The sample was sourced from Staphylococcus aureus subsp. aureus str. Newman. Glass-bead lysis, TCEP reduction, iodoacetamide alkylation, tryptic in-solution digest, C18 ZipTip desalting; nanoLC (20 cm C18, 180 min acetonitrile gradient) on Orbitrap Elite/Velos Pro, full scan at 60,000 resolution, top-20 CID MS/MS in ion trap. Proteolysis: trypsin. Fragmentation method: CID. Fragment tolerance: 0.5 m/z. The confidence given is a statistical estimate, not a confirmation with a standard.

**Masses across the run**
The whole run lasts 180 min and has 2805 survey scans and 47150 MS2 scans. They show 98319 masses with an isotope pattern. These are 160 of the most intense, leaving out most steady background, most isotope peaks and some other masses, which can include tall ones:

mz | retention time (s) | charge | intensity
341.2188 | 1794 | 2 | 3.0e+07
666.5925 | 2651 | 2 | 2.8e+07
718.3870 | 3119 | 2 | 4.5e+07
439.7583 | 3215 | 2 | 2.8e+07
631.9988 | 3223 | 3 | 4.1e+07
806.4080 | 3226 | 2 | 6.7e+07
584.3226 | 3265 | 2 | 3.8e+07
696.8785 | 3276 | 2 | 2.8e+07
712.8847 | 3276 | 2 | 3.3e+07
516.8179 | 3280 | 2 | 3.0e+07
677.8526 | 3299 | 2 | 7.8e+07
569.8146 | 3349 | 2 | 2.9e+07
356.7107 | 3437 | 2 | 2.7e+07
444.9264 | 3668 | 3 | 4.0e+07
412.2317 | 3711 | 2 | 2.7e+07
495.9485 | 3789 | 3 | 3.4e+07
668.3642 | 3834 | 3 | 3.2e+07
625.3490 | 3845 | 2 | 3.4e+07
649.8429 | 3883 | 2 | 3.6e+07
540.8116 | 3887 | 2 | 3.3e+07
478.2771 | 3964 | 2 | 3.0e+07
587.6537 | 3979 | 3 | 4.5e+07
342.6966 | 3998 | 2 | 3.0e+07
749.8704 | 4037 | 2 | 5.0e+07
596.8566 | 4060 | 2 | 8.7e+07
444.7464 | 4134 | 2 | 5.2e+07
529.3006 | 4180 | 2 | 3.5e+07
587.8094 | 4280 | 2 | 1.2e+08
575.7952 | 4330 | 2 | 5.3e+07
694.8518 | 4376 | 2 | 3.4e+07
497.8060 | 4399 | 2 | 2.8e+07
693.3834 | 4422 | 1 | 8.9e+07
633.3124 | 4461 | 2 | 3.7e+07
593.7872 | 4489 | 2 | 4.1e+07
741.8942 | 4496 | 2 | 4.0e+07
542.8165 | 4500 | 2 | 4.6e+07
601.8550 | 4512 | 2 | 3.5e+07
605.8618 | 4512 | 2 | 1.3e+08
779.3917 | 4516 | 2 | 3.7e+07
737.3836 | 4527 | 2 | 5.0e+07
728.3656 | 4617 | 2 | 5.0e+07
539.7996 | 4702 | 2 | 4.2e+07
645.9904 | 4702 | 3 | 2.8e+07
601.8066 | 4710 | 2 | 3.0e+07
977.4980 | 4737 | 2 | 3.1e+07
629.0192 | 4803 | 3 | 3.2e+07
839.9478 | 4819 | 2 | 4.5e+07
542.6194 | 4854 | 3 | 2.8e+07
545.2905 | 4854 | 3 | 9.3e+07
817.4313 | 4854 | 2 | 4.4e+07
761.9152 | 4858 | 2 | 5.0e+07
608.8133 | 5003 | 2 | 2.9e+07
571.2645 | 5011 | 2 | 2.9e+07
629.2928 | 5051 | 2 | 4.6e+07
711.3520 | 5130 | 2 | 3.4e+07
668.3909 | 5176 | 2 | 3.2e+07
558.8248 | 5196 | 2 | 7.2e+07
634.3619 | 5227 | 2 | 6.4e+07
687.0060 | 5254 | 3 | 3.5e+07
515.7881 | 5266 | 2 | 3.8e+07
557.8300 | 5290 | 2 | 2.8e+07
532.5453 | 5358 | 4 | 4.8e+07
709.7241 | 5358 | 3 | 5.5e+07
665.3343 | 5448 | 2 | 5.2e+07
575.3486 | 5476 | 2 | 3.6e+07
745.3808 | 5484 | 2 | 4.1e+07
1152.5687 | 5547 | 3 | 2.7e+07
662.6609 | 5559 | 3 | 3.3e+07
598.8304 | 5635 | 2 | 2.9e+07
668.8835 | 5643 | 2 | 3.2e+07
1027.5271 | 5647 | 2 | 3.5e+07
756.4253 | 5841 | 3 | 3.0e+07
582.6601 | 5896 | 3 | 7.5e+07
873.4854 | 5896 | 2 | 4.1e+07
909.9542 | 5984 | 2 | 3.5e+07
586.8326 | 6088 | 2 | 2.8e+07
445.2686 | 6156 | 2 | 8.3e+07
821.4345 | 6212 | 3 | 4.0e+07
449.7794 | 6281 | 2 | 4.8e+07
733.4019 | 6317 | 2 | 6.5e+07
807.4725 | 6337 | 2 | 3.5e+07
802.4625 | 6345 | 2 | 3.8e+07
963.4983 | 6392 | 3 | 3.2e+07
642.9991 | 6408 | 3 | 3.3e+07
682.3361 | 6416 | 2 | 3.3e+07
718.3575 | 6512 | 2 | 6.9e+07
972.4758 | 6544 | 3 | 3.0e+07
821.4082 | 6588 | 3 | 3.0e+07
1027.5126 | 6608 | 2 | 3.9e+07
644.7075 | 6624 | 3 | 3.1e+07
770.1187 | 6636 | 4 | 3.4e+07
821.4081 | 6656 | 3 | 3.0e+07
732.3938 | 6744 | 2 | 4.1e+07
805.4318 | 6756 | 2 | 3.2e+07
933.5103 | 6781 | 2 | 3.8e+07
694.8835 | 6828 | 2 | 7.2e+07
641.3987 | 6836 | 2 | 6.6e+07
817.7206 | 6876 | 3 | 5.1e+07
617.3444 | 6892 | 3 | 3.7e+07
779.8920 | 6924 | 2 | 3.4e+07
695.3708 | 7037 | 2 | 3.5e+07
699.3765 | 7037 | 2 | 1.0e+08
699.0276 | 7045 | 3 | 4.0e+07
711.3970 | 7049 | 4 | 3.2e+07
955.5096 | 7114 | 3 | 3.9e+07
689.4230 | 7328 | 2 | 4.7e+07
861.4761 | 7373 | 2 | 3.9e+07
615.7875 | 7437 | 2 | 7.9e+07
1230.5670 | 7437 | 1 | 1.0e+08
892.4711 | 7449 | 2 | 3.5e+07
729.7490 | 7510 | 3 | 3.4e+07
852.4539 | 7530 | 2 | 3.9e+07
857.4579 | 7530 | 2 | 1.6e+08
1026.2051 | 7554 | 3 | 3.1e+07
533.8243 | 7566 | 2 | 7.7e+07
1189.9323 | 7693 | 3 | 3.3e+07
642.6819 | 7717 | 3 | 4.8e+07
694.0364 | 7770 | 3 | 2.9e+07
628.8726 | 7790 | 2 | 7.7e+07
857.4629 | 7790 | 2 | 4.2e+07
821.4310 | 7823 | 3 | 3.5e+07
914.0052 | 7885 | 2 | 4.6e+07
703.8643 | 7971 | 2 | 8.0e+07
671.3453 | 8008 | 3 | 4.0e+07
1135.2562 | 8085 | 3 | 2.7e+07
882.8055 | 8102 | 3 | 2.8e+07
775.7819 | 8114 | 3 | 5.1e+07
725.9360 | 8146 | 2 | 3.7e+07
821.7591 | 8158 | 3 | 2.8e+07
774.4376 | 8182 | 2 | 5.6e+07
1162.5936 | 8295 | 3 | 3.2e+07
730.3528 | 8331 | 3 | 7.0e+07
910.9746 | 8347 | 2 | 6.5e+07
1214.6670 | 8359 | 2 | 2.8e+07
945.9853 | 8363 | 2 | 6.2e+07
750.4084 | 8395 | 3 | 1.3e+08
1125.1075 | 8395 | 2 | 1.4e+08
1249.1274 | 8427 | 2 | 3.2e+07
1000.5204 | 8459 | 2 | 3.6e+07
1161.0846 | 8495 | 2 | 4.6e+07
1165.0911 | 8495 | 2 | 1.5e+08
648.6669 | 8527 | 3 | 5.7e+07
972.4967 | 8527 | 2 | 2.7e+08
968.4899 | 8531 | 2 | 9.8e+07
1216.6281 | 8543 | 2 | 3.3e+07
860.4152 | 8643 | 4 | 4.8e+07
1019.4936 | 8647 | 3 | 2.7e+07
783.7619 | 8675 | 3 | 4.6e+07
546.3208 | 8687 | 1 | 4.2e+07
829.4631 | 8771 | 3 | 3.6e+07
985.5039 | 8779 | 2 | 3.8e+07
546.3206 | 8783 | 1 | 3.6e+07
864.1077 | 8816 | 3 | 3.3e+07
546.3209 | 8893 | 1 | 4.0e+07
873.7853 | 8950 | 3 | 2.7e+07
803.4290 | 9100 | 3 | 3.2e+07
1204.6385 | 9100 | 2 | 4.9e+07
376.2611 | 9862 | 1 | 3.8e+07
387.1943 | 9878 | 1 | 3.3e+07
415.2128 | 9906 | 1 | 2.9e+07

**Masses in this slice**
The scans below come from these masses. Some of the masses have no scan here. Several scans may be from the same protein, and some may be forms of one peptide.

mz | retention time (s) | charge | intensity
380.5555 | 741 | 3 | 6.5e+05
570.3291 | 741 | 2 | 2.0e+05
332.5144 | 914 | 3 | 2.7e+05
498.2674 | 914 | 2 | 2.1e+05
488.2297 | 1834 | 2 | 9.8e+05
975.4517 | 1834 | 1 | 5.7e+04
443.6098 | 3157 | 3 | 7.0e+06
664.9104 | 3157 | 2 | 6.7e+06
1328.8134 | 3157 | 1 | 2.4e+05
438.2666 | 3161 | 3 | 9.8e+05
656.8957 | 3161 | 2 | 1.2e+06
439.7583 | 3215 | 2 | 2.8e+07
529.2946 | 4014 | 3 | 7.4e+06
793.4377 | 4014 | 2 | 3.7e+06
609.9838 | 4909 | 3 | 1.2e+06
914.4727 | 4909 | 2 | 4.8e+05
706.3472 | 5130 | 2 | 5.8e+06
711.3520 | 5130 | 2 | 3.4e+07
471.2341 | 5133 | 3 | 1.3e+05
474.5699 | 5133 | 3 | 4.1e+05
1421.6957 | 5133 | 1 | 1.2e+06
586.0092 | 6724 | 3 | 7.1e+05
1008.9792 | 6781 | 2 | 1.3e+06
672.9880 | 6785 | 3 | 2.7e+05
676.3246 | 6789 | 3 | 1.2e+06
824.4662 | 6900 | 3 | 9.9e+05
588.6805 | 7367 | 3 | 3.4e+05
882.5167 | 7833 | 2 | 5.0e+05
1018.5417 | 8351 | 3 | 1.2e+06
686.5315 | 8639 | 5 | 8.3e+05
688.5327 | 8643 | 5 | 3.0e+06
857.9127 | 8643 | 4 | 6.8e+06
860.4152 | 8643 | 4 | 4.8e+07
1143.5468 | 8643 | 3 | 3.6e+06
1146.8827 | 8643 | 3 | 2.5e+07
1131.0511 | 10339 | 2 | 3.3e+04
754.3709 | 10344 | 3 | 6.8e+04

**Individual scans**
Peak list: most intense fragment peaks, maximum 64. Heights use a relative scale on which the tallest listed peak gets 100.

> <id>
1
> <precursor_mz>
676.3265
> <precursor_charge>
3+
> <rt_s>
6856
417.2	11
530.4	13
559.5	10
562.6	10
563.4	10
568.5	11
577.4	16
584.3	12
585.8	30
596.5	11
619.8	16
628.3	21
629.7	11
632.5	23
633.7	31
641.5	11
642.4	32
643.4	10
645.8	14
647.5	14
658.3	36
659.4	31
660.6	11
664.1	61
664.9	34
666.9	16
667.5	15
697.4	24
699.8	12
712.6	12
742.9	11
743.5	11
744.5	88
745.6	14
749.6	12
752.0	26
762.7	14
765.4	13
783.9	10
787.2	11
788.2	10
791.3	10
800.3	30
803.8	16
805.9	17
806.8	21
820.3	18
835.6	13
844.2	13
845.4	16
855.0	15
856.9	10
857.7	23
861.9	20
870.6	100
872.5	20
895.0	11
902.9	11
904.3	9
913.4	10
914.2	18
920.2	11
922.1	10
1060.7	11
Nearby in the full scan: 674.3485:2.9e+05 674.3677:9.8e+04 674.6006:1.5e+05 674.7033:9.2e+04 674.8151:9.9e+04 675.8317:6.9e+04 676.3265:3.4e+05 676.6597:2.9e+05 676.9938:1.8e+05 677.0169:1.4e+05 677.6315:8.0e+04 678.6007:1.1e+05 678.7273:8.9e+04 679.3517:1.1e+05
Ion assignments: b10 2+ = 584.3, y5 = 596.5, y6 = 697.4, b13 2+ = 752.0, y13 2+ = 800.3, b7 = 820.3, b15 2+ = 872.5, b16 2+ = 922.1
Peptide call: VAAWYDNEMSYTAQLVR[Label:13C(6)15N(4)]
Certainty: 40%
Also possible: anything else (confidence 60%)
From: Glyceraldehyde-3-phosphate dehydrogenase (gapA, P0A038), if the peptide is right

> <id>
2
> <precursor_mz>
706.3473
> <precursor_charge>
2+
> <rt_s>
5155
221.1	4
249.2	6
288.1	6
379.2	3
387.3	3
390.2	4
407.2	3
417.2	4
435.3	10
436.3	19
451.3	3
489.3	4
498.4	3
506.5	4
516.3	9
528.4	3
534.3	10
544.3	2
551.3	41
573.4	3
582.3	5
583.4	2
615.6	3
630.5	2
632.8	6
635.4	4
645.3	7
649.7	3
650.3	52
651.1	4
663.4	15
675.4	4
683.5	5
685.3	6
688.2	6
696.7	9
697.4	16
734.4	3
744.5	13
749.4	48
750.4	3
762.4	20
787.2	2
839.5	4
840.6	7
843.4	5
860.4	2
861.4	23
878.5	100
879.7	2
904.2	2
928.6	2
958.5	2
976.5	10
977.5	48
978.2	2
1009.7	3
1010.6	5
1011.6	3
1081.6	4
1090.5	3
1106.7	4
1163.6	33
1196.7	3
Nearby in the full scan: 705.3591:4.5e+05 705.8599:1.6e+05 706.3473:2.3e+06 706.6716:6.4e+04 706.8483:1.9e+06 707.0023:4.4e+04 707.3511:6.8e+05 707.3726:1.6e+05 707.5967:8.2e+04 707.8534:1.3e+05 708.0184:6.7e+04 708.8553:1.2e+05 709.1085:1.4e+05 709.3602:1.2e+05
Ion assignments: a2 = 221.1, b2 = 249.2, b3-H2O = 288.1, y3 = 379.2, a4 = 407.2, b4-H2O = 417.2, b4 = 435.3, y4 = 436.3, y9 2+ = 489.3, b5-H2O = 516.3, b5 = 534.3, y5 = 551.3, y11 2+ = 582.3, y12 2+ = 632.8, b6-H2O = 645.3, y6 = 650.3, b6 = 663.4, precursor-H2O 2+ = 697.4, a7 = 734.4, b7-H2O = 744.5, y7 = 749.4, y7 iso1 = 750.4, b7 = 762.4, b8-H2O = 843.4, y8-H2O = 860.4, b8 = 861.4, y8 = 878.5, y8 iso1 = 879.7, b9-H2O = 958.5, b9 = 976.5, y9 = 977.5, b11 = 1090.5, y11 = 1163.6
Peptide call: FTGEVEVVDGGFR
Certainty: 99%
Also possible: -
From: Glyceraldehyde-3-phosphate dehydrogenase (gapA, P0A038)

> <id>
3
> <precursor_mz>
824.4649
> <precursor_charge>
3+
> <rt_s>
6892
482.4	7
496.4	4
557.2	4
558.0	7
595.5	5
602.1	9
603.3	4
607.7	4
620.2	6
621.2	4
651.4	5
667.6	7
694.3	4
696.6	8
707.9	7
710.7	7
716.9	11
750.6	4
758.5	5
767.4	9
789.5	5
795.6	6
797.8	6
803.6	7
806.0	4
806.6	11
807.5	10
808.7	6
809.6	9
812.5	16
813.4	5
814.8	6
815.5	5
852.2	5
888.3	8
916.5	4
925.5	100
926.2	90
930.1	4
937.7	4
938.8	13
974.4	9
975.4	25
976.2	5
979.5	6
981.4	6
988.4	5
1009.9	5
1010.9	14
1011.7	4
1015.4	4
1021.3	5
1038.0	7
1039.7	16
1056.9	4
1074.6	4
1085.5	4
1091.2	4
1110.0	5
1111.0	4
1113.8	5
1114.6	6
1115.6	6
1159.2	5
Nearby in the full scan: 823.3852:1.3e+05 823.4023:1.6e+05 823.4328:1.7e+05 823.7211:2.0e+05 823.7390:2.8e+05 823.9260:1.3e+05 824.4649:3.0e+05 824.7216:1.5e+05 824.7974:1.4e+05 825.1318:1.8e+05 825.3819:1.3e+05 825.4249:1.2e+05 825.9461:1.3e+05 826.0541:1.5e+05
Ion assignments: y4 = 496.4, y5 = 595.5, y6 = 696.6, b15 2+ = 716.9, b16 2+ = 767.4, y7 = 809.6, b18 2+ = 888.3, y8 = 938.8, y9 = 1039.7, b11 = 1074.6
Peptide call: LDGGAQR[Label:13C(6)15N(4)]VPVATGSLTELTVVLEK[Label:13C(6)15N(2)]
Certainty: 99%
Also possible: -
From: Glyceraldehyde-3-phosphate dehydrogenase (gapA, P0A038)

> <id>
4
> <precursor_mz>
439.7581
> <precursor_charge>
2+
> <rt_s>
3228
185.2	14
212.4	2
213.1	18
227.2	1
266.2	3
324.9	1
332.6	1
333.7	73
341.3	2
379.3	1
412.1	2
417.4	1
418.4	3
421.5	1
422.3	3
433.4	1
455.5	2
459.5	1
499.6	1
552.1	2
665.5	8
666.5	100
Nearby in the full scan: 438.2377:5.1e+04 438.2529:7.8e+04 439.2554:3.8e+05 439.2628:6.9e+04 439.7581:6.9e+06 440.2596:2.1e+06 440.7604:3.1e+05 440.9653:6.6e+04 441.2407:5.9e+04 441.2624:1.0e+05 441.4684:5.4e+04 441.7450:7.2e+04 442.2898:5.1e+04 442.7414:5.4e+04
Ion assignments: a2 = 185.2, y2 = 212.4, b2 = 213.1, y6 2+ = 333.7, y4-H2O = 422.3, y6 = 666.5
Peptide call: VIPEIDGK[Label:13C(6)15N(2)]
Certainty: 65%
Also possible: anything else (confidence 35%)
From: Glyceraldehyde-3-phosphate dehydrogenase (gapA, P0A038), if the peptide is right

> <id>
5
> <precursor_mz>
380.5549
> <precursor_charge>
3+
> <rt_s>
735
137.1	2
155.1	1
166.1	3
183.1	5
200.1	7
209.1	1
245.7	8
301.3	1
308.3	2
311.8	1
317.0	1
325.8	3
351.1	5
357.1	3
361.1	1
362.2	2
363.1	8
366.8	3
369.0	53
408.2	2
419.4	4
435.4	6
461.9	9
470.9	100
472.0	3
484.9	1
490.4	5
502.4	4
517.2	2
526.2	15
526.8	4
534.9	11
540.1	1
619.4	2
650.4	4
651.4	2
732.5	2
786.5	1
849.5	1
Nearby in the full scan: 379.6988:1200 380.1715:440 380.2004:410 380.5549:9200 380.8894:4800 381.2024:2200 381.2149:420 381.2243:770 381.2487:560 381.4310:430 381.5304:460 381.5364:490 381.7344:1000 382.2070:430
Ion assignments: y1-H2O = 137.1, b2-NH3 = 183.1, b2 = 200.1, y5 2+ = 245.7, b6 2+ = 325.8, y7 2+ = 366.8, b4 = 408.2, y4 = 419.4, y8 2+ = 435.4, y9-H2O 2+ = 461.9, y9 2+ = 470.9, y5 = 490.4, y10-H2O 2+ or y10-NH3 2+ = 526.2, y10 2+ = 534.9, y6 = 619.4, b6 = 650.4, b6 iso1 = 651.4, y7 = 732.5, b9 = 849.5
Peptide call: AQAHIEAGAK[Label:13C(6)15N(2)]K[Label:13C(6)15N(2)]
Certainty: 99%
Also possible: -
From: Glyceraldehyde-3-phosphate dehydrogenase (gapA, P0A038)

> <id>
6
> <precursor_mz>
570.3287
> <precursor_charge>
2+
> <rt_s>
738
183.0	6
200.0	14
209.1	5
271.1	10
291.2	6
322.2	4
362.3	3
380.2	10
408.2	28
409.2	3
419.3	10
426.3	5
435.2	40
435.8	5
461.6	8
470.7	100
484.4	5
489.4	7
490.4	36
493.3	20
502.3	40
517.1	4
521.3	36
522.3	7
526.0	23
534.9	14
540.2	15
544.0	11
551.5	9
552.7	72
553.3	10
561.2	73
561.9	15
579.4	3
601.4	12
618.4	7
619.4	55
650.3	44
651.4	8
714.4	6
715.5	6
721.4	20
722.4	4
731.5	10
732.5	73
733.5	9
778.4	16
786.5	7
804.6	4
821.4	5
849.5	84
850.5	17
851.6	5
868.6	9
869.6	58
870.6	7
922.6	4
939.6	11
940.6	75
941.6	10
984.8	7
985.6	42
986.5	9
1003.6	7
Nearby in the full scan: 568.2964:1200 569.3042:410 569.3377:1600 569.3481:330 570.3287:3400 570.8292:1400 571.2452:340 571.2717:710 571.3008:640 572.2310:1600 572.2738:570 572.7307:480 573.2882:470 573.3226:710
The same neutral mass as scan 5, in a different charge state and at about the same time. Shared peaks include scan 5's b9, y4, y5, y6, y7, y8 2+, y9 2+ and y10 2+.
Ion assignments: b2-NH3 = 183.0, b2 = 200.0, b3 = 271.1, y2 = 291.2, y3 = 362.3, a4 = 380.2, b4 = 408.2, b4 iso1 = 409.2, y4 = 419.3, y8-H2O 2+ = 426.3, y8 2+ = 435.2, y9 2+ = 470.7, y5 = 490.4, a5 or b10 2+ = 493.3, b5 = 521.3, b5 iso1 = 522.3, y10-H2O 2+ = 526.0, y10 2+ = 534.9, precursor-H2O 2+ = 561.2, y6-H2O = 601.4, y6 = 619.4, b6 = 650.3, b6 iso1 = 651.4, y7-H2O = 714.4, b7 = 721.4, b7 iso1 = 722.4, y7 = 732.5, y7 iso1 = 733.5, b8 = 778.4, a9 = 821.4, b9 = 849.5, b9 iso1 = 850.5, y8 = 869.6, y8 iso1 = 870.6, y9-H2O = 922.6, y9 = 940.6, y9 iso1 = 941.6, b10 = 985.6, b10 iso1 = 986.5
Peptide call: AQAHIEAGAK[Label:13C(6)15N(2)]K[Label:13C(6)15N(2)]
Certainty: 99%
Also possible: -
From: Glyceraldehyde-3-phosphate dehydrogenase (gapA, P0A038)

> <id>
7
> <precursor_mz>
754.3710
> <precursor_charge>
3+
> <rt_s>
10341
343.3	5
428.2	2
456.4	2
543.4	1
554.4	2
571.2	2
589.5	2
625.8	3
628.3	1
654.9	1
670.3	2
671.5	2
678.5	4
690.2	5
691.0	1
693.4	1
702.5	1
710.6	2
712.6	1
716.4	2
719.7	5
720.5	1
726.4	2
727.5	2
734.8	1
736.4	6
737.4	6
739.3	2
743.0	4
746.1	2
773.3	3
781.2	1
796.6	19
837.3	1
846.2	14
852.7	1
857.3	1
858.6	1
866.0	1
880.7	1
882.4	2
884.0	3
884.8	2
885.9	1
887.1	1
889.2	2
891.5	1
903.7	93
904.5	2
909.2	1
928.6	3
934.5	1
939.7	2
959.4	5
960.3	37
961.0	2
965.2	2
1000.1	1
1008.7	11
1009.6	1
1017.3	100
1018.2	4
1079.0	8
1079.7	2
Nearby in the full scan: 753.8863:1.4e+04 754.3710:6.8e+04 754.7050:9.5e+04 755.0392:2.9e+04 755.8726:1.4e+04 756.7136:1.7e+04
Ion assignments: b3 = 343.3, y10 2+ = 625.8, b6 = 670.3, y17 3+ = 678.5, y11 2+ = 690.2, y13 2+ = 796.6, y14 2+ = 846.2, y15 2+ = 903.7, b16 2+ = 928.6, y16 2+ = 960.3, y17 2+ = 1017.3
Peptide call: DLNIDVVLEC[Carbamidomethyl]TGFYTDK[Label:13C(6)15N(2)]DK[Label:13C(6)15N(2)]
Certainty: 90%
Also possible: -
From: Glyceraldehyde-3-phosphate dehydrogenase (gapA, P0A038)

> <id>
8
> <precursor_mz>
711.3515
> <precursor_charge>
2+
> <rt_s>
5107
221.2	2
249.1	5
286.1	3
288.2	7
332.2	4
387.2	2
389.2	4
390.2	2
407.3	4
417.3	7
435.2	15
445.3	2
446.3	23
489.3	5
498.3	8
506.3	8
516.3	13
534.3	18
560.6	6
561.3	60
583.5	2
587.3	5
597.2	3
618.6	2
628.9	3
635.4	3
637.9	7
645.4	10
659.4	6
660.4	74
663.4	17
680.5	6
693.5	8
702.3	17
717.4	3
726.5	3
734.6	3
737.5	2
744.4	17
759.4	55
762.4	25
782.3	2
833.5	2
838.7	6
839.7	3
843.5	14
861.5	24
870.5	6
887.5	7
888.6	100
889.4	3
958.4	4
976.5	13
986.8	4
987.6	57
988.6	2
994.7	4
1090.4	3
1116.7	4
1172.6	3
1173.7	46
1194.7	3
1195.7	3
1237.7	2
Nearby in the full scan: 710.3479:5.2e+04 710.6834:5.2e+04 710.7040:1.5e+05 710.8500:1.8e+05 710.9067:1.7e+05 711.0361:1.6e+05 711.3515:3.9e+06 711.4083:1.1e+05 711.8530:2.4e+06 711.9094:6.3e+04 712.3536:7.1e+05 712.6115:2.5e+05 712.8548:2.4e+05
Compared with scan 2, this peptide measures about 10.01 Da heavier. Shared peaks include scan 2's b2, b4, b5, b6, b7, b8 and b9. Shifted by that mass: scan 2's y3 to 389.2, y4 to 446.3, y5 to 561.3, y6 to 660.4, y7 to 759.4.
Ion assignments: a2 = 221.2, b2 = 249.1, b3-H2O = 288.2, y2 = 332.2, y3 = 389.2, a4 = 407.3, b4-H2O = 417.3, b4 = 435.2, y4 = 446.3, a5 = 506.3, b5-H2O = 516.3, b5 = 534.3, y5 = 561.3, y12 2+ = 637.9, b6-H2O = 645.4, y6 = 660.4, b6 = 663.4, precursor-H2O 2+ = 702.3, b7-H2O = 744.4, y7 = 759.4, b7 = 762.4, a8 = 833.5, b8-H2O = 843.5, b8 = 861.5, y8-H2O = 870.5, y8 = 888.6, y8 iso1 = 889.4, b9-H2O = 958.4, b9 = 976.5, y9 = 987.6, y9 iso1 = 988.6, y10 = 1116.7, y11 = 1173.7, b12 = 1237.7
Peptide call: FTGEVEVVDGGFR[Label:13C(6)15N(4)]
Certainty: 99%
Also possible: -
From: Glyceraldehyde-3-phosphate dehydrogenase (gapA, P0A038)

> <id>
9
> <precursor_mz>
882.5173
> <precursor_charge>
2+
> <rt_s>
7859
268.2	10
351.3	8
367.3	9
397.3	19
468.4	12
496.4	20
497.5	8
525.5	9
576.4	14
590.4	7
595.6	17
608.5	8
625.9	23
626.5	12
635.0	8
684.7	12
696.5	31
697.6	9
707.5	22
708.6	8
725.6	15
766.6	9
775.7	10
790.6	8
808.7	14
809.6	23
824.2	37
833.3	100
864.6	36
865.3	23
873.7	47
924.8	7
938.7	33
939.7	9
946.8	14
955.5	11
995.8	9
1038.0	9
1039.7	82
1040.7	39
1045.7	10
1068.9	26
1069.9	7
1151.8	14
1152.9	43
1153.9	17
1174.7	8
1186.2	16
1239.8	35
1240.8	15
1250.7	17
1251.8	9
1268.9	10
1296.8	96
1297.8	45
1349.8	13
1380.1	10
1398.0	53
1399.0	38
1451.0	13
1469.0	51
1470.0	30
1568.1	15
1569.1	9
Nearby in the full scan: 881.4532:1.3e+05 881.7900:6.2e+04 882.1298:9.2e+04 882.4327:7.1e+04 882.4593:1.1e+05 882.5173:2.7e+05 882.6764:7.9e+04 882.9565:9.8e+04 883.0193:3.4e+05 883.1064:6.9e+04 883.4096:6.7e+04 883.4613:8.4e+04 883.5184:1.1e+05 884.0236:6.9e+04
Against scan 3, this peptide measures about 707.35 Da lighter. The peaks in common include scan 3's y4, y5, y6, y7, y8 and y9. Shifted by that mass: scan 3's b11 to 367.3 (b4 here).
Ion assignments: a3 = 268.2, b4 = 367.3, y3 = 397.3, b5 = 468.4, y4 = 496.4, y4 iso1 = 497.5, b6 = 525.5, y5 = 595.6, b13 2+ = 635.0, y6 = 696.5, y6 iso1 = 697.6, b8-H2O = 707.5, b8-H2O iso1 = 708.6, b8 = 725.6, y15-H2O 2+ = 775.7, y7 = 809.6, y16-H2O 2+ = 824.2, y16 2+ = 833.3, precursor-H2O 2+ = 873.7, y8 = 938.7, y8 iso1 = 939.7, b10 = 955.5, y9 = 1039.7, y9 iso1 = 1040.7, b12-H2O = 1151.8, y10 = 1152.9, y10 iso1 = 1153.9, y11 = 1239.8, y11 iso1 = 1240.8, b13 = 1268.9, y12 = 1296.8, y12 iso1 = 1297.8, b14-H2O = 1349.8, y13 = 1398.0, y13 iso1 = 1399.0, y14-H2O = 1451.0, y14 = 1469.0, y14 iso1 = 1470.0, y15 = 1568.1, y15 iso1 = 1569.1
Peptide call: VPVATGSLTELTVVLEK[Label:13C(6)15N(2)]
Certainty: 99%
Also possible: -
From: Glyceraldehyde-3-phosphate dehydrogenase (gapA, P0A038)

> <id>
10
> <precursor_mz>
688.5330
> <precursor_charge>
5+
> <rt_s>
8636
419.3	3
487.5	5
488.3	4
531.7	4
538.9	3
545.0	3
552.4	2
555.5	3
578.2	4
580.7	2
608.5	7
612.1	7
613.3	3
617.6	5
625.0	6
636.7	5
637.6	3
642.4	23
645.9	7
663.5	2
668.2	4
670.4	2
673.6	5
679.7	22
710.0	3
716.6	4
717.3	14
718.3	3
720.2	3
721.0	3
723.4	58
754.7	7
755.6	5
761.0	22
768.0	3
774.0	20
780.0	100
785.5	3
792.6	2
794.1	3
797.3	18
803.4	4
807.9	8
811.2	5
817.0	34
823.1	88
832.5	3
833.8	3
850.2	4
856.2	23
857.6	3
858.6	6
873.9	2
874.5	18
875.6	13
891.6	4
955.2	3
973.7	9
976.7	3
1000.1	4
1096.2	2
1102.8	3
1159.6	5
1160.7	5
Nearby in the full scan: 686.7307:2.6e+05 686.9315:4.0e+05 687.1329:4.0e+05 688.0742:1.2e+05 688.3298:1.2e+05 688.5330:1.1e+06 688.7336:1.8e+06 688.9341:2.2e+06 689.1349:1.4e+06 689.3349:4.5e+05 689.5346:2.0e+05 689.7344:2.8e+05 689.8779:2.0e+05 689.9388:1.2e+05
Ion assignments: y3 = 419.3, y18 3+ = 679.7, y19-H2O 3+ = 717.3, y19 3+ = 723.4, y20 3+ = 761.0, y21-H2O 3+ = 774.0, y21 3+ = 780.0, y22-H2O 3+ = 817.0, y22 3+ = 823.1, b8 = 874.5, b9 = 973.7, b11 = 1159.6
Peptide call: VLNDDFGLVEGLMTTIHAYTGDQNTQDAPHR[Label:13C(6)15N(4)]
Certainty: 90%
Also possible: -
From: Glyceraldehyde-3-phosphate dehydrogenase (gapA, P0A038)

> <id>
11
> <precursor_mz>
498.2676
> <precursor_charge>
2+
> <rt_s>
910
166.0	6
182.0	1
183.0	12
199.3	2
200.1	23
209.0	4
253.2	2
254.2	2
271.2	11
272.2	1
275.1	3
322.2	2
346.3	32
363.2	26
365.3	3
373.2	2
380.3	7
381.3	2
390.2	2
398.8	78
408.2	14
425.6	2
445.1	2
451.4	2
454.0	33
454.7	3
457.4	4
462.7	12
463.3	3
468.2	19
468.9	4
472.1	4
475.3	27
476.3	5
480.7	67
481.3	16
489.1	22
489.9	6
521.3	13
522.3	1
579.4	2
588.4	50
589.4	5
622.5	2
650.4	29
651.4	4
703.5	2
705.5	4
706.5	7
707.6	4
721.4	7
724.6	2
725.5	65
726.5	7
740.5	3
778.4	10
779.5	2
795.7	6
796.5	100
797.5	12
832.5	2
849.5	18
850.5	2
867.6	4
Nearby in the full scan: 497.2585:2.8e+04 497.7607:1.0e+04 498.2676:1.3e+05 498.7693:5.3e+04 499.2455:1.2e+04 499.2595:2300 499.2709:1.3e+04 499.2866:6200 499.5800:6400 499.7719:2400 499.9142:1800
Against scan 6, this peptide measures about 144.12 Da lighter. The peaks in common include scan 6's b2, b3, b4, b5, b6, b7, b8 and b9. Shifted by that mass: scan 6's y4 to 275.1 (y3 here), y5 to 346.3 (y4 here), y6 to 475.3 (y5 here), y7 to 588.4 (y6 here), y8 to 725.5 (y7 here).
Ion assignments: b2-NH3 = 183.0, b2 = 200.1, b3-H2O = 253.2, b3-NH3 = 254.2, b3 = 271.2, y3 = 275.1, y4 = 346.3, y7 2+ = 363.2, a4 = 380.3, y8 2+ = 398.8, b4 = 408.2, y9-H2O 2+ = 454.0, y5-H2O = 457.4, y9 2+ = 462.7, y5 = 475.3, y5 iso1 = 476.3, precursor-H2O 2+ = 489.1, b5 = 521.3, b5 iso1 = 522.3, y6 = 588.4, y6 iso1 = 589.4, a6 = 622.5, b6 = 650.4, b6 iso1 = 651.4, b7-H2O = 703.5, b7 = 721.4, y7 = 725.5, y7 iso1 = 726.5, b8 = 778.4, y8 = 796.5, y8 iso1 = 797.5, b9 = 849.5, b9 iso1 = 850.5
Peptide call: AQAHIEAGAK
Certainty: 99%
Also possible: -
From: Glyceraldehyde-3-phosphate dehydrogenase (gapA, P0A038)

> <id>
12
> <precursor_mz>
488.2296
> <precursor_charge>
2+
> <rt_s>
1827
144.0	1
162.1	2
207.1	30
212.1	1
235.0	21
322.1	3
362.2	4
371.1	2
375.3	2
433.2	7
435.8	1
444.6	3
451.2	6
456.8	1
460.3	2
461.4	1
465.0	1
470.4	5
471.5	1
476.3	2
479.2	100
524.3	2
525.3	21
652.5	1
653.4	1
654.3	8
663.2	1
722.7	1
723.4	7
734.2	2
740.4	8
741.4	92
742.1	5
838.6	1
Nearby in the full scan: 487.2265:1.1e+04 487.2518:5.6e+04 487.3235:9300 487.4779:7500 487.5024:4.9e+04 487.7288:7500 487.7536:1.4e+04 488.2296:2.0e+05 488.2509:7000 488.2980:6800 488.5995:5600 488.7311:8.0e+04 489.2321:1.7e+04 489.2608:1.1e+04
Ion assignments: a2 = 207.1, b2 = 235.0, b3 = 322.1, y7-H2O 2+ = 362.2, b4-H2O = 433.2, y8 2+ = 444.6, b4 = 451.2, precursor-H2O 2+ = 479.2, y5 = 525.3, y6 = 654.3, y7-H2O = 723.4, y7 = 741.4
Peptide call: SFSEPDASK[Label:13C(6)15N(2)]
Certainty: 99%
Also possible: -
From: Glyceraldehyde-3-phosphate dehydrogenase (gapA, P0A038)

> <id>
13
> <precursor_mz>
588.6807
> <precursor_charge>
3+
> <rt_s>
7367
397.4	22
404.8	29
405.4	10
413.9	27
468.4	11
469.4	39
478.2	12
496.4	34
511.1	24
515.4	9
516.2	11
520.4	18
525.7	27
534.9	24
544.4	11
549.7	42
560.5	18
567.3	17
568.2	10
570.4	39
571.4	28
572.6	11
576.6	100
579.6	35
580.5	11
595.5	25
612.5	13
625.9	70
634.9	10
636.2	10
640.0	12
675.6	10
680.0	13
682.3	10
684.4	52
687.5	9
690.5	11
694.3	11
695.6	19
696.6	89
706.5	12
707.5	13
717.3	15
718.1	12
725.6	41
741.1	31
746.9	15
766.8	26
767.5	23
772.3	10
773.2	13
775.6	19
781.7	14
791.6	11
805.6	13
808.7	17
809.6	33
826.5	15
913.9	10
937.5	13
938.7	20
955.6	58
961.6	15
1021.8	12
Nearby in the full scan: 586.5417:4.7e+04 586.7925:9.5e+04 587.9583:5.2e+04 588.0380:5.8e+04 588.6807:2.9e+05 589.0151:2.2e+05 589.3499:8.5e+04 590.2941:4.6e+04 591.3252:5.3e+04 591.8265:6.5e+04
Same neutral mass as scan 9, in a different charge state, but 8 min earlier. The peaks in common include scan 9's b10, b13 2+, y3, y4, y5, y6, y7 and y8.
Ion assignments: y3 = 397.4, b9 2+ = 413.9, b5 = 468.4, y4 = 496.4, y9 2+ = 520.4, b11 2+ = 534.9, y5 = 595.5, b7 = 612.5, b13-H2O 2+ = 625.9, b13 2+ = 634.9, b14 2+ = 684.4, y6 = 696.6, b8 = 725.6, b15 2+ = 741.1, b16 2+ = 805.6, y7 = 809.6, b9 = 826.5, y8 = 938.7, b10 = 955.6
Peptide call: VPVATGSLTELTVVLEK[Label:13C(6)15N(2)]
Certainty: 99%
Also possible: -
From: Glyceraldehyde-3-phosphate dehydrogenase (gapA, P0A038)

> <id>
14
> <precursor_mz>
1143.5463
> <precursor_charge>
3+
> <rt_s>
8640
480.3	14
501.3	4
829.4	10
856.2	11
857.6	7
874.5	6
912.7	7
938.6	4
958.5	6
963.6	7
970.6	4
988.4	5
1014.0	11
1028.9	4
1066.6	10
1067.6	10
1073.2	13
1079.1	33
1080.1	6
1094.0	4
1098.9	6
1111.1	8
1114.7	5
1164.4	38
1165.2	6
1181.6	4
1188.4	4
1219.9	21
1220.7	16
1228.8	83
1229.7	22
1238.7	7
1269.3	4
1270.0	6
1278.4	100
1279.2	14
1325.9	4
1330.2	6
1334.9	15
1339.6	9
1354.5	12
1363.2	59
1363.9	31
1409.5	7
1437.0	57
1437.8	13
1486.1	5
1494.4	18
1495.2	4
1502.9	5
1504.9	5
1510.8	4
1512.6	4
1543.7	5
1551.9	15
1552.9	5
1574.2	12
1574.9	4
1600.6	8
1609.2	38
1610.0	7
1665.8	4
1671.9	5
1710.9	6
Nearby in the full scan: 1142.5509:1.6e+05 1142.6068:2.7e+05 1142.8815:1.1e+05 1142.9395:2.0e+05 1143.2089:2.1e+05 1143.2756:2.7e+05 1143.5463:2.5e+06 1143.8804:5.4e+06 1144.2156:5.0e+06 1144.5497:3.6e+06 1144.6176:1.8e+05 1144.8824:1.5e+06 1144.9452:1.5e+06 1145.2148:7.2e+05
Ion assignments: y4 = 480.3, y15 2+ = 856.2, b8-NH3 = 857.6, b8 = 874.5, y16 2+ = 912.7, y8 = 938.6, y9 = 1066.6, y29 3+ = 1073.2, y19 2+ = 1079.1, y21 2+ = 1164.4, y10 = 1181.6, y22-H2O 2+ = 1219.9, y22 2+ = 1228.8, y11 = 1238.7, y23-H2O 2+ = 1269.3, y23 2+ = 1278.4, y24 2+ = 1334.9, y12 = 1339.6, y25 2+ = 1363.2, y26 2+ = 1437.0, y27 2+ = 1494.4, y13 = 1502.9, b14 = 1504.9, b28 2+ = 1510.8, y28 2+ = 1551.9, y29 2+ = 1609.2, y15 = 1710.9
Peptide call: VLNDDFGLVEGLMTTIHAYTGDQNTQDAPHR
Certainty: 99%
Also possible: -
From: Glyceraldehyde-3-phosphate dehydrogenase (gapA, P0A038)

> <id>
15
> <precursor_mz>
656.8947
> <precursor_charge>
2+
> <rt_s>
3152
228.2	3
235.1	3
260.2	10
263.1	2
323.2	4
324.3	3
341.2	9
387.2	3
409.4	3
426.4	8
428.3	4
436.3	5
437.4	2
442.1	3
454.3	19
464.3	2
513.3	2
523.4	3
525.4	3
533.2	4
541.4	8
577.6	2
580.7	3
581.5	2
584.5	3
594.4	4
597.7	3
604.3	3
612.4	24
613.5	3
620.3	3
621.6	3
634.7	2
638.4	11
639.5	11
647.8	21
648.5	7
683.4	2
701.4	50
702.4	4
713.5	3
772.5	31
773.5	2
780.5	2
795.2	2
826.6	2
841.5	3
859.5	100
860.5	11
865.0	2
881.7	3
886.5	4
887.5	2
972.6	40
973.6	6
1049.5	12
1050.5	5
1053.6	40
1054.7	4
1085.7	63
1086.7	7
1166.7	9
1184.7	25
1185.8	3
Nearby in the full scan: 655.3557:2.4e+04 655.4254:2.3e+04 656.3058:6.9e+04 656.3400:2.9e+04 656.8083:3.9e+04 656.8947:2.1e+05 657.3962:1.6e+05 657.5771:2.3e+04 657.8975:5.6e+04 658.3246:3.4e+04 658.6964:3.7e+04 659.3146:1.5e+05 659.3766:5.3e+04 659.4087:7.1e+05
Ion assignments: b2 = 228.2, y2 = 260.2, b3-H2O = 323.2, b3 = 341.2, a4 = 426.4, b4-H2O = 436.3, b4 = 454.3, a5 = 513.3, b5-H2O = 523.4, y5 = 533.2, b5 = 541.4, b6-H2O = 594.4, y6 = 604.3, b6 = 612.4, b6 iso1 = 613.5, precursor-H2O 2+ = 647.8, y7-H2O = 683.4, y7 = 701.4, y7 iso1 = 702.4, y8 = 772.5, y8 iso1 = 773.5, b8 = 780.5, y9-H2O = 841.5, y9 = 859.5, y9 iso1 = 860.5, b9 = 881.7, y10 = 972.6, y10 iso1 = 973.6, b11 = 1053.6, b11 iso1 = 1054.7, y11 = 1085.7, y11 iso1 = 1086.7, b12 = 1166.7, y12 = 1184.7, y12 iso1 = 1185.8
Peptide call: KVLISAPATGDLK
Certainty: 99%
Also possible: -
From: Glyceraldehyde-3-phosphate dehydrogenase (gapA, P0A038)

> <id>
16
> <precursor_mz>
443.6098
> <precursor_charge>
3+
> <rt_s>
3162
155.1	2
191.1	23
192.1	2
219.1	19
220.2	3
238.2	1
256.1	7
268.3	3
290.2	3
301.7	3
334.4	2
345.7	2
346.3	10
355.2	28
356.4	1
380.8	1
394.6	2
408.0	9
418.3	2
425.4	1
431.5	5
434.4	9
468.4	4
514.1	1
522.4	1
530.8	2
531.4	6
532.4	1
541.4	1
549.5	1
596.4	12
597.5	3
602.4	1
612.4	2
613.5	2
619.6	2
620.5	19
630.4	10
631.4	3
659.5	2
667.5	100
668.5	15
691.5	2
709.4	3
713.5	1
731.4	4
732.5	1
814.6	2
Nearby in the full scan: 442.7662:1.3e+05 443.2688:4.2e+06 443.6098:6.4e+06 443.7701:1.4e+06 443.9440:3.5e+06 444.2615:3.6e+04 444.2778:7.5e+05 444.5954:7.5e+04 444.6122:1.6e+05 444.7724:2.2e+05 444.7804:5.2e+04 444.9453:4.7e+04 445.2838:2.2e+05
Ion assignments: b2-NH3 = 219.1, y2 = 268.3, y7-H2O 2+ = 346.3, y7 2+ = 355.2, y9 2+ or a4 = 434.4, y6 = 612.4, b6 = 620.5, y7 = 709.4
Peptide call: K[Label:13C(6)15N(2)]VLISAPATGDLK[Label:13C(6)15N(2)]
Certainty: 99%
Also possible: -
From: Glyceraldehyde-3-phosphate dehydrogenase (gapA, P0A038)

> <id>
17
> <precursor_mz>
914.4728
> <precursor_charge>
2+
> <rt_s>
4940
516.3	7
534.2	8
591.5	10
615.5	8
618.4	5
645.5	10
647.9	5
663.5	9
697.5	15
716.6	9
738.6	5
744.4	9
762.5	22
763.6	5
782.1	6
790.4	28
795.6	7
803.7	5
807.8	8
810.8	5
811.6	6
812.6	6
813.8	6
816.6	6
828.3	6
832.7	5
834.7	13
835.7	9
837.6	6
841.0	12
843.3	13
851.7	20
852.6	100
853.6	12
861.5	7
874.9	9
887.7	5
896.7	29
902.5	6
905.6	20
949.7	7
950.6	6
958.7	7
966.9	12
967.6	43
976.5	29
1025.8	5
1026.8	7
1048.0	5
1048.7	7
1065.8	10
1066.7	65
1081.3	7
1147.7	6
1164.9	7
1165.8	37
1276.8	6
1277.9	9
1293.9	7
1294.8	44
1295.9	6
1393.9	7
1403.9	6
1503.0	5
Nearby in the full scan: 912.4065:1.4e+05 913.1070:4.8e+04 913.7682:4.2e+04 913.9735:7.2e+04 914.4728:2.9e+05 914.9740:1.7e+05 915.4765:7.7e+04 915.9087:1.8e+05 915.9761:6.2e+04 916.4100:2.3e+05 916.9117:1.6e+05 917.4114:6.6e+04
Against scan 8, this peptide measures about 406.24 Da heavier. Recurring here: that scan's b6, b7, b8 and b9. Shifted by that mass: scan 8's y2 to 738.6 (y6 here), y3 to 795.6 (y7 here), y4 to 852.6 (y8 here), y5 to 967.6 (y9 here), y6 to 1066.7 (y10 here).
Ion assignments: b5-H2O = 516.3, y5 = 591.5, b6-H2O = 645.5, b6 = 663.5, y13 2+ = 697.5, y6 = 738.6, b7-H2O = 744.4, b7 = 762.5, b7 iso1 = 763.6, y15 2+ = 790.4, y7 = 795.6, y16 2+ = 841.0, y8 = 852.6, y8 iso1 = 853.6, b8 = 861.5, precursor-H2O 2+ = 905.6, y9-H2O = 949.7, b9-H2O = 958.7, y9 = 967.6, b9 = 976.5, y10-H2O = 1048.7, y10 = 1066.7, y11-H2O = 1147.7, y11 = 1165.8, y12-H2O = 1276.8, y12 = 1294.8, y12 iso1 = 1295.9, y13 = 1393.9, b13 = 1403.9, b14 = 1503.0
Peptide call: FTGEVEVVDGGFR[Label:13C(6)15N(4)]VNGK[Label:13C(6)15N(2)]
Certainty: 99%
Also possible: -
From: Glyceraldehyde-3-phosphate dehydrogenase (gapA, P0A038)

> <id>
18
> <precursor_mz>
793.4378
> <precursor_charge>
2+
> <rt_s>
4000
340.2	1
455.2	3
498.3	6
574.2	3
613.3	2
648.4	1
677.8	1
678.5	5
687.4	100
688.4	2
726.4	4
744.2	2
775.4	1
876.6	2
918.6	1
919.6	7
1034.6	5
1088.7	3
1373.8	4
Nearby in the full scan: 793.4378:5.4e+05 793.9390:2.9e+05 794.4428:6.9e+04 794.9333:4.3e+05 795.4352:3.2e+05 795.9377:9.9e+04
Ion assignments: y5 = 498.3, y11 2+ = 574.2, y6 = 613.3, y13-H2O 2+ = 678.5, y13 2+ = 687.4, y7 = 726.4, y9 = 919.6, y10 = 1034.6, b10 = 1088.7
Peptide call: VIPEIDGK[Label:13C(6)15N(2)]LDGGAQR[Label:13C(6)15N(4)]
Certainty: 99%
Also possible: -
From: Glyceraldehyde-3-phosphate dehydrogenase (gapA, P0A038)

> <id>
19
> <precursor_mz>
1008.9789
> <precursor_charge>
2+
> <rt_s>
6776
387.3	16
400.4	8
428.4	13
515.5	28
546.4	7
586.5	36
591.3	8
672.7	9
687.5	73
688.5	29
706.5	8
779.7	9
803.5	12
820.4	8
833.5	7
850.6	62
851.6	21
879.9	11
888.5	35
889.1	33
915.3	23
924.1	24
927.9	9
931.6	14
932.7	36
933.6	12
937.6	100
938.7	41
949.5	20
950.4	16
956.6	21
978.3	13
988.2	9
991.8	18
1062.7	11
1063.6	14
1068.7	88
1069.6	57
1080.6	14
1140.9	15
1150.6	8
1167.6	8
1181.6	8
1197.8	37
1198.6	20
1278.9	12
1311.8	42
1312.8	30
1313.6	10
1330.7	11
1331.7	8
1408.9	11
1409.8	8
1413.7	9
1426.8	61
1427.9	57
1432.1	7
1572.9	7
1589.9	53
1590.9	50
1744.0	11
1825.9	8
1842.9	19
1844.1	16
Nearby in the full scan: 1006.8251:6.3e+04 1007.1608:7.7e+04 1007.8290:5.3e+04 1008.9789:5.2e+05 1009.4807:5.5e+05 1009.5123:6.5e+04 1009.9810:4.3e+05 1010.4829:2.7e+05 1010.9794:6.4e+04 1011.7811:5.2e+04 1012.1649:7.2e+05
Ion assignments: y3 = 387.3, a4 = 400.4, b4 = 428.4, y4 = 515.5, y5 = 586.5, b5 = 591.3, y6 = 687.5, y6 iso1 = 688.5, b6 = 706.5, b7-NH3 = 803.5, b7 = 820.4, y7-NH3 = 833.5, y7 = 850.6, y7 iso1 = 851.6, y14 2+ = 888.5, y15 2+ = 924.1, y8 = 937.6, y8 iso1 = 938.7, b8 = 949.5, y9 = 1068.7, y9 iso1 = 1069.6, b9 = 1080.6, b10-NH3 = 1150.6, b10 = 1167.6, y10 = 1197.8, y10 iso1 = 1198.6, y11 = 1311.8, y11 iso1 = 1312.8, b11 = 1330.7, b11 iso1 = 1331.7, y12-H2O = 1408.9, b12-H2O = 1413.7, y12 = 1426.8, y12 iso1 = 1427.9, y13-NH3 = 1572.9, y13 = 1589.9, y13 iso1 = 1590.9, b15 = 1744.0, b16-NH3 = 1825.9, b16 = 1842.9, b16 iso1 = 1844.1
Peptide call: VAAWYDNEMSYTAQLVR
Certainty: 99%
Also possible: -
From: Glyceraldehyde-3-phosphate dehydrogenase (gapA, P0A038)

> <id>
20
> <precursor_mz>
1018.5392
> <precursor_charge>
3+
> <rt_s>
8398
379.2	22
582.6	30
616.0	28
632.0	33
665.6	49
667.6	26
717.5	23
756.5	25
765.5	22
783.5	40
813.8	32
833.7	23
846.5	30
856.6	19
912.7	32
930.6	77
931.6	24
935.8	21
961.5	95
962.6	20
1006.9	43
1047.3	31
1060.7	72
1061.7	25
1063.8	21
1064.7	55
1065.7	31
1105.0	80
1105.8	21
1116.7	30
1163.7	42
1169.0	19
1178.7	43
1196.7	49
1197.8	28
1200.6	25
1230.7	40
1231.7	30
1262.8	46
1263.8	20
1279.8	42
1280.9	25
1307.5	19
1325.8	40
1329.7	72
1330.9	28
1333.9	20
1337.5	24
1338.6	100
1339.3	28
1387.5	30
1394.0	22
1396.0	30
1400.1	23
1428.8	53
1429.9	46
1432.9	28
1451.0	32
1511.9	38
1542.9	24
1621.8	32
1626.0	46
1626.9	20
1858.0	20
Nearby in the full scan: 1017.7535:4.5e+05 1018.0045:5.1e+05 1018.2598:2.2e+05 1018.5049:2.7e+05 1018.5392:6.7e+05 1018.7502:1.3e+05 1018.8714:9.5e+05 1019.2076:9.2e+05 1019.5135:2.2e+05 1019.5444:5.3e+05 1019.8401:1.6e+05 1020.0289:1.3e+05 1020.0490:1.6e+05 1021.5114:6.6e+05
Ion assignments: b10 2+ = 582.6, b11 2+ = 632.0, b12 2+ = 667.6, b6 = 765.5, y7 = 833.7, b8 = 935.8, y9 = 1063.8, b9 = 1064.7, b9 iso1 = 1065.7, y20 2+ = 1116.7, b10 = 1163.7, y10 = 1178.7, b11 = 1262.8, b11 iso1 = 1263.8, y11 = 1279.8, y11 iso1 = 1280.9, b12 = 1333.9, b24 2+ = 1337.5, b25 2+ = 1394.0, b13 = 1432.9, y14 = 1621.8, b17-H2O = 1858.0
Peptide call: R[Label:13C(6)15N(4)]IQEVEGLEVVAVNDLTDDDMLAHLLK[Label:13C(6)15N(2)]
Certainty: 99%
Also possible: -
From: Glyceraldehyde-3-phosphate dehydrogenase (gapA, P0A038)

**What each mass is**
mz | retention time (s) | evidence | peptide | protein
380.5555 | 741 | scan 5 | AQAHIEAGAK[Label:13C(6)15N(2)]K[Label:13C(6)15N(2)] | gapA
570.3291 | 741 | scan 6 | AQAHIEAGAK[Label:13C(6)15N(2)]K[Label:13C(6)15N(2)] | gapA
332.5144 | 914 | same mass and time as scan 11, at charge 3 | AQAHIEAGAK | gapA
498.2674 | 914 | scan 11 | AQAHIEAGAK | gapA
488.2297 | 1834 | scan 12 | SFSEPDASK[Label:13C(6)15N(2)] | gapA
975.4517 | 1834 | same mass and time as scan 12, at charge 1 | SFSEPDASK[Label:13C(6)15N(2)] | gapA
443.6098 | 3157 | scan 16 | K[Label:13C(6)15N(2)]VLISAPATGDLK[Label:13C(6)15N(2)] | gapA
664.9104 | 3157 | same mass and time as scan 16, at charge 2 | K[Label:13C(6)15N(2)]VLISAPATGDLK[Label:13C(6)15N(2)] | gapA
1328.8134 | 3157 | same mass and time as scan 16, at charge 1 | K[Label:13C(6)15N(2)]VLISAPATGDLK[Label:13C(6)15N(2)] | gapA
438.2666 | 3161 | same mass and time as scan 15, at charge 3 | KVLISAPATGDLK | gapA
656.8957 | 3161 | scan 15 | KVLISAPATGDLK | gapA
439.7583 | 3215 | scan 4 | VIPEIDGK[Label:13C(6)15N(2)] (uncertain) | gapA, if the peptide is right
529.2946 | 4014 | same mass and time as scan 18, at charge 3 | VIPEIDGK[Label:13C(6)15N(2)]LDGGAQR[Label:13C(6)15N(4)] | gapA
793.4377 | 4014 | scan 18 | VIPEIDGK[Label:13C(6)15N(2)]LDGGAQR[Label:13C(6)15N(4)] | gapA
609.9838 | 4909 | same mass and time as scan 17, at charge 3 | FTGEVEVVDGGFR[Label:13C(6)15N(4)]VNGK[Label:13C(6)15N(2)] | gapA
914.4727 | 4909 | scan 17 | FTGEVEVVDGGFR[Label:13C(6)15N(4)]VNGK[Label:13C(6)15N(2)] | gapA
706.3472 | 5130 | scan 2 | FTGEVEVVDGGFR | gapA
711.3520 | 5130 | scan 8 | FTGEVEVVDGGFR[Label:13C(6)15N(4)] | gapA
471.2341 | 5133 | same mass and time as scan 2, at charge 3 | FTGEVEVVDGGFR | gapA
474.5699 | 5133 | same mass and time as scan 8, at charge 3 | FTGEVEVVDGGFR[Label:13C(6)15N(4)] | gapA
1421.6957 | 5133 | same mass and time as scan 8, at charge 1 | FTGEVEVVDGGFR[Label:13C(6)15N(4)] | gapA
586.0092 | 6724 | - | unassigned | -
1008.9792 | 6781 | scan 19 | VAAWYDNEMSYTAQLVR | gapA
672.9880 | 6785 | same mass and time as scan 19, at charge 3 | VAAWYDNEMSYTAQLVR | gapA
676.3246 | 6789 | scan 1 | VAAWYDNEMSYTAQLVR[Label:13C(6)15N(4)] (only a guess) | gapA, if the peptide is right
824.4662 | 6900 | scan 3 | LDGGAQR[Label:13C(6)15N(4)]VPVATGSLTELTVVLEK[Label:13C(6)15N(2)] | gapA
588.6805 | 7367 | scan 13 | VPVATGSLTELTVVLEK[Label:13C(6)15N(2)] | gapA
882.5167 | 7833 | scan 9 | VPVATGSLTELTVVLEK[Label:13C(6)15N(2)] | gapA
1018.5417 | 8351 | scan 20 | R[Label:13C(6)15N(4)]IQEVEGLEVVAVNDLTDDDMLAHLLK[Label:13C(6)15N(2)] | gapA
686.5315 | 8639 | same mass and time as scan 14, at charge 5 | VLNDDFGLVEGLMTTIHAYTGDQNTQDAPHR | gapA
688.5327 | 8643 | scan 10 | VLNDDFGLVEGLMTTIHAYTGDQNTQDAPHR[Label:13C(6)15N(4)] | gapA
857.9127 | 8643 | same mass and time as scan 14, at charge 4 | VLNDDFGLVEGLMTTIHAYTGDQNTQDAPHR | gapA
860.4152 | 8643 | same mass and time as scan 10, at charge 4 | VLNDDFGLVEGLMTTIHAYTGDQNTQDAPHR[Label:13C(6)15N(4)] | gapA
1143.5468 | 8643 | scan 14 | VLNDDFGLVEGLMTTIHAYTGDQNTQDAPHR | gapA
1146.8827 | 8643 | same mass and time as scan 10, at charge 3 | VLNDDFGLVEGLMTTIHAYTGDQNTQDAPHR[Label:13C(6)15N(4)] | gapA
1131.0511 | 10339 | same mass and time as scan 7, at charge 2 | DLNIDVVLEC[Carbamidomethyl]TGFYTDK[Label:13C(6)15N(2)]DK[Label:13C(6)15N(2)] | gapA
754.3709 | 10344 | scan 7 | DLNIDVVLEC[Carbamidomethyl]TGFYTDK[Label:13C(6)15N(2)]DK[Label:13C(6)15N(2)] | gapA

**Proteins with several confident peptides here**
- Scans 2, 3, 5, 6, 7, 8, 9, 10, 11, 12, 13, 14, 15, 16, 17, 18, 19 and 20: 13 peptides of Glyceraldehyde-3-phosphate dehydrogenase (gapA, P0A038). These scans cover residues 20-46, 54-70, 74-82, 87-128, 162-192, 220-251 and 310-326 of its 336 residues. Scans 1 and 4 may belong here too.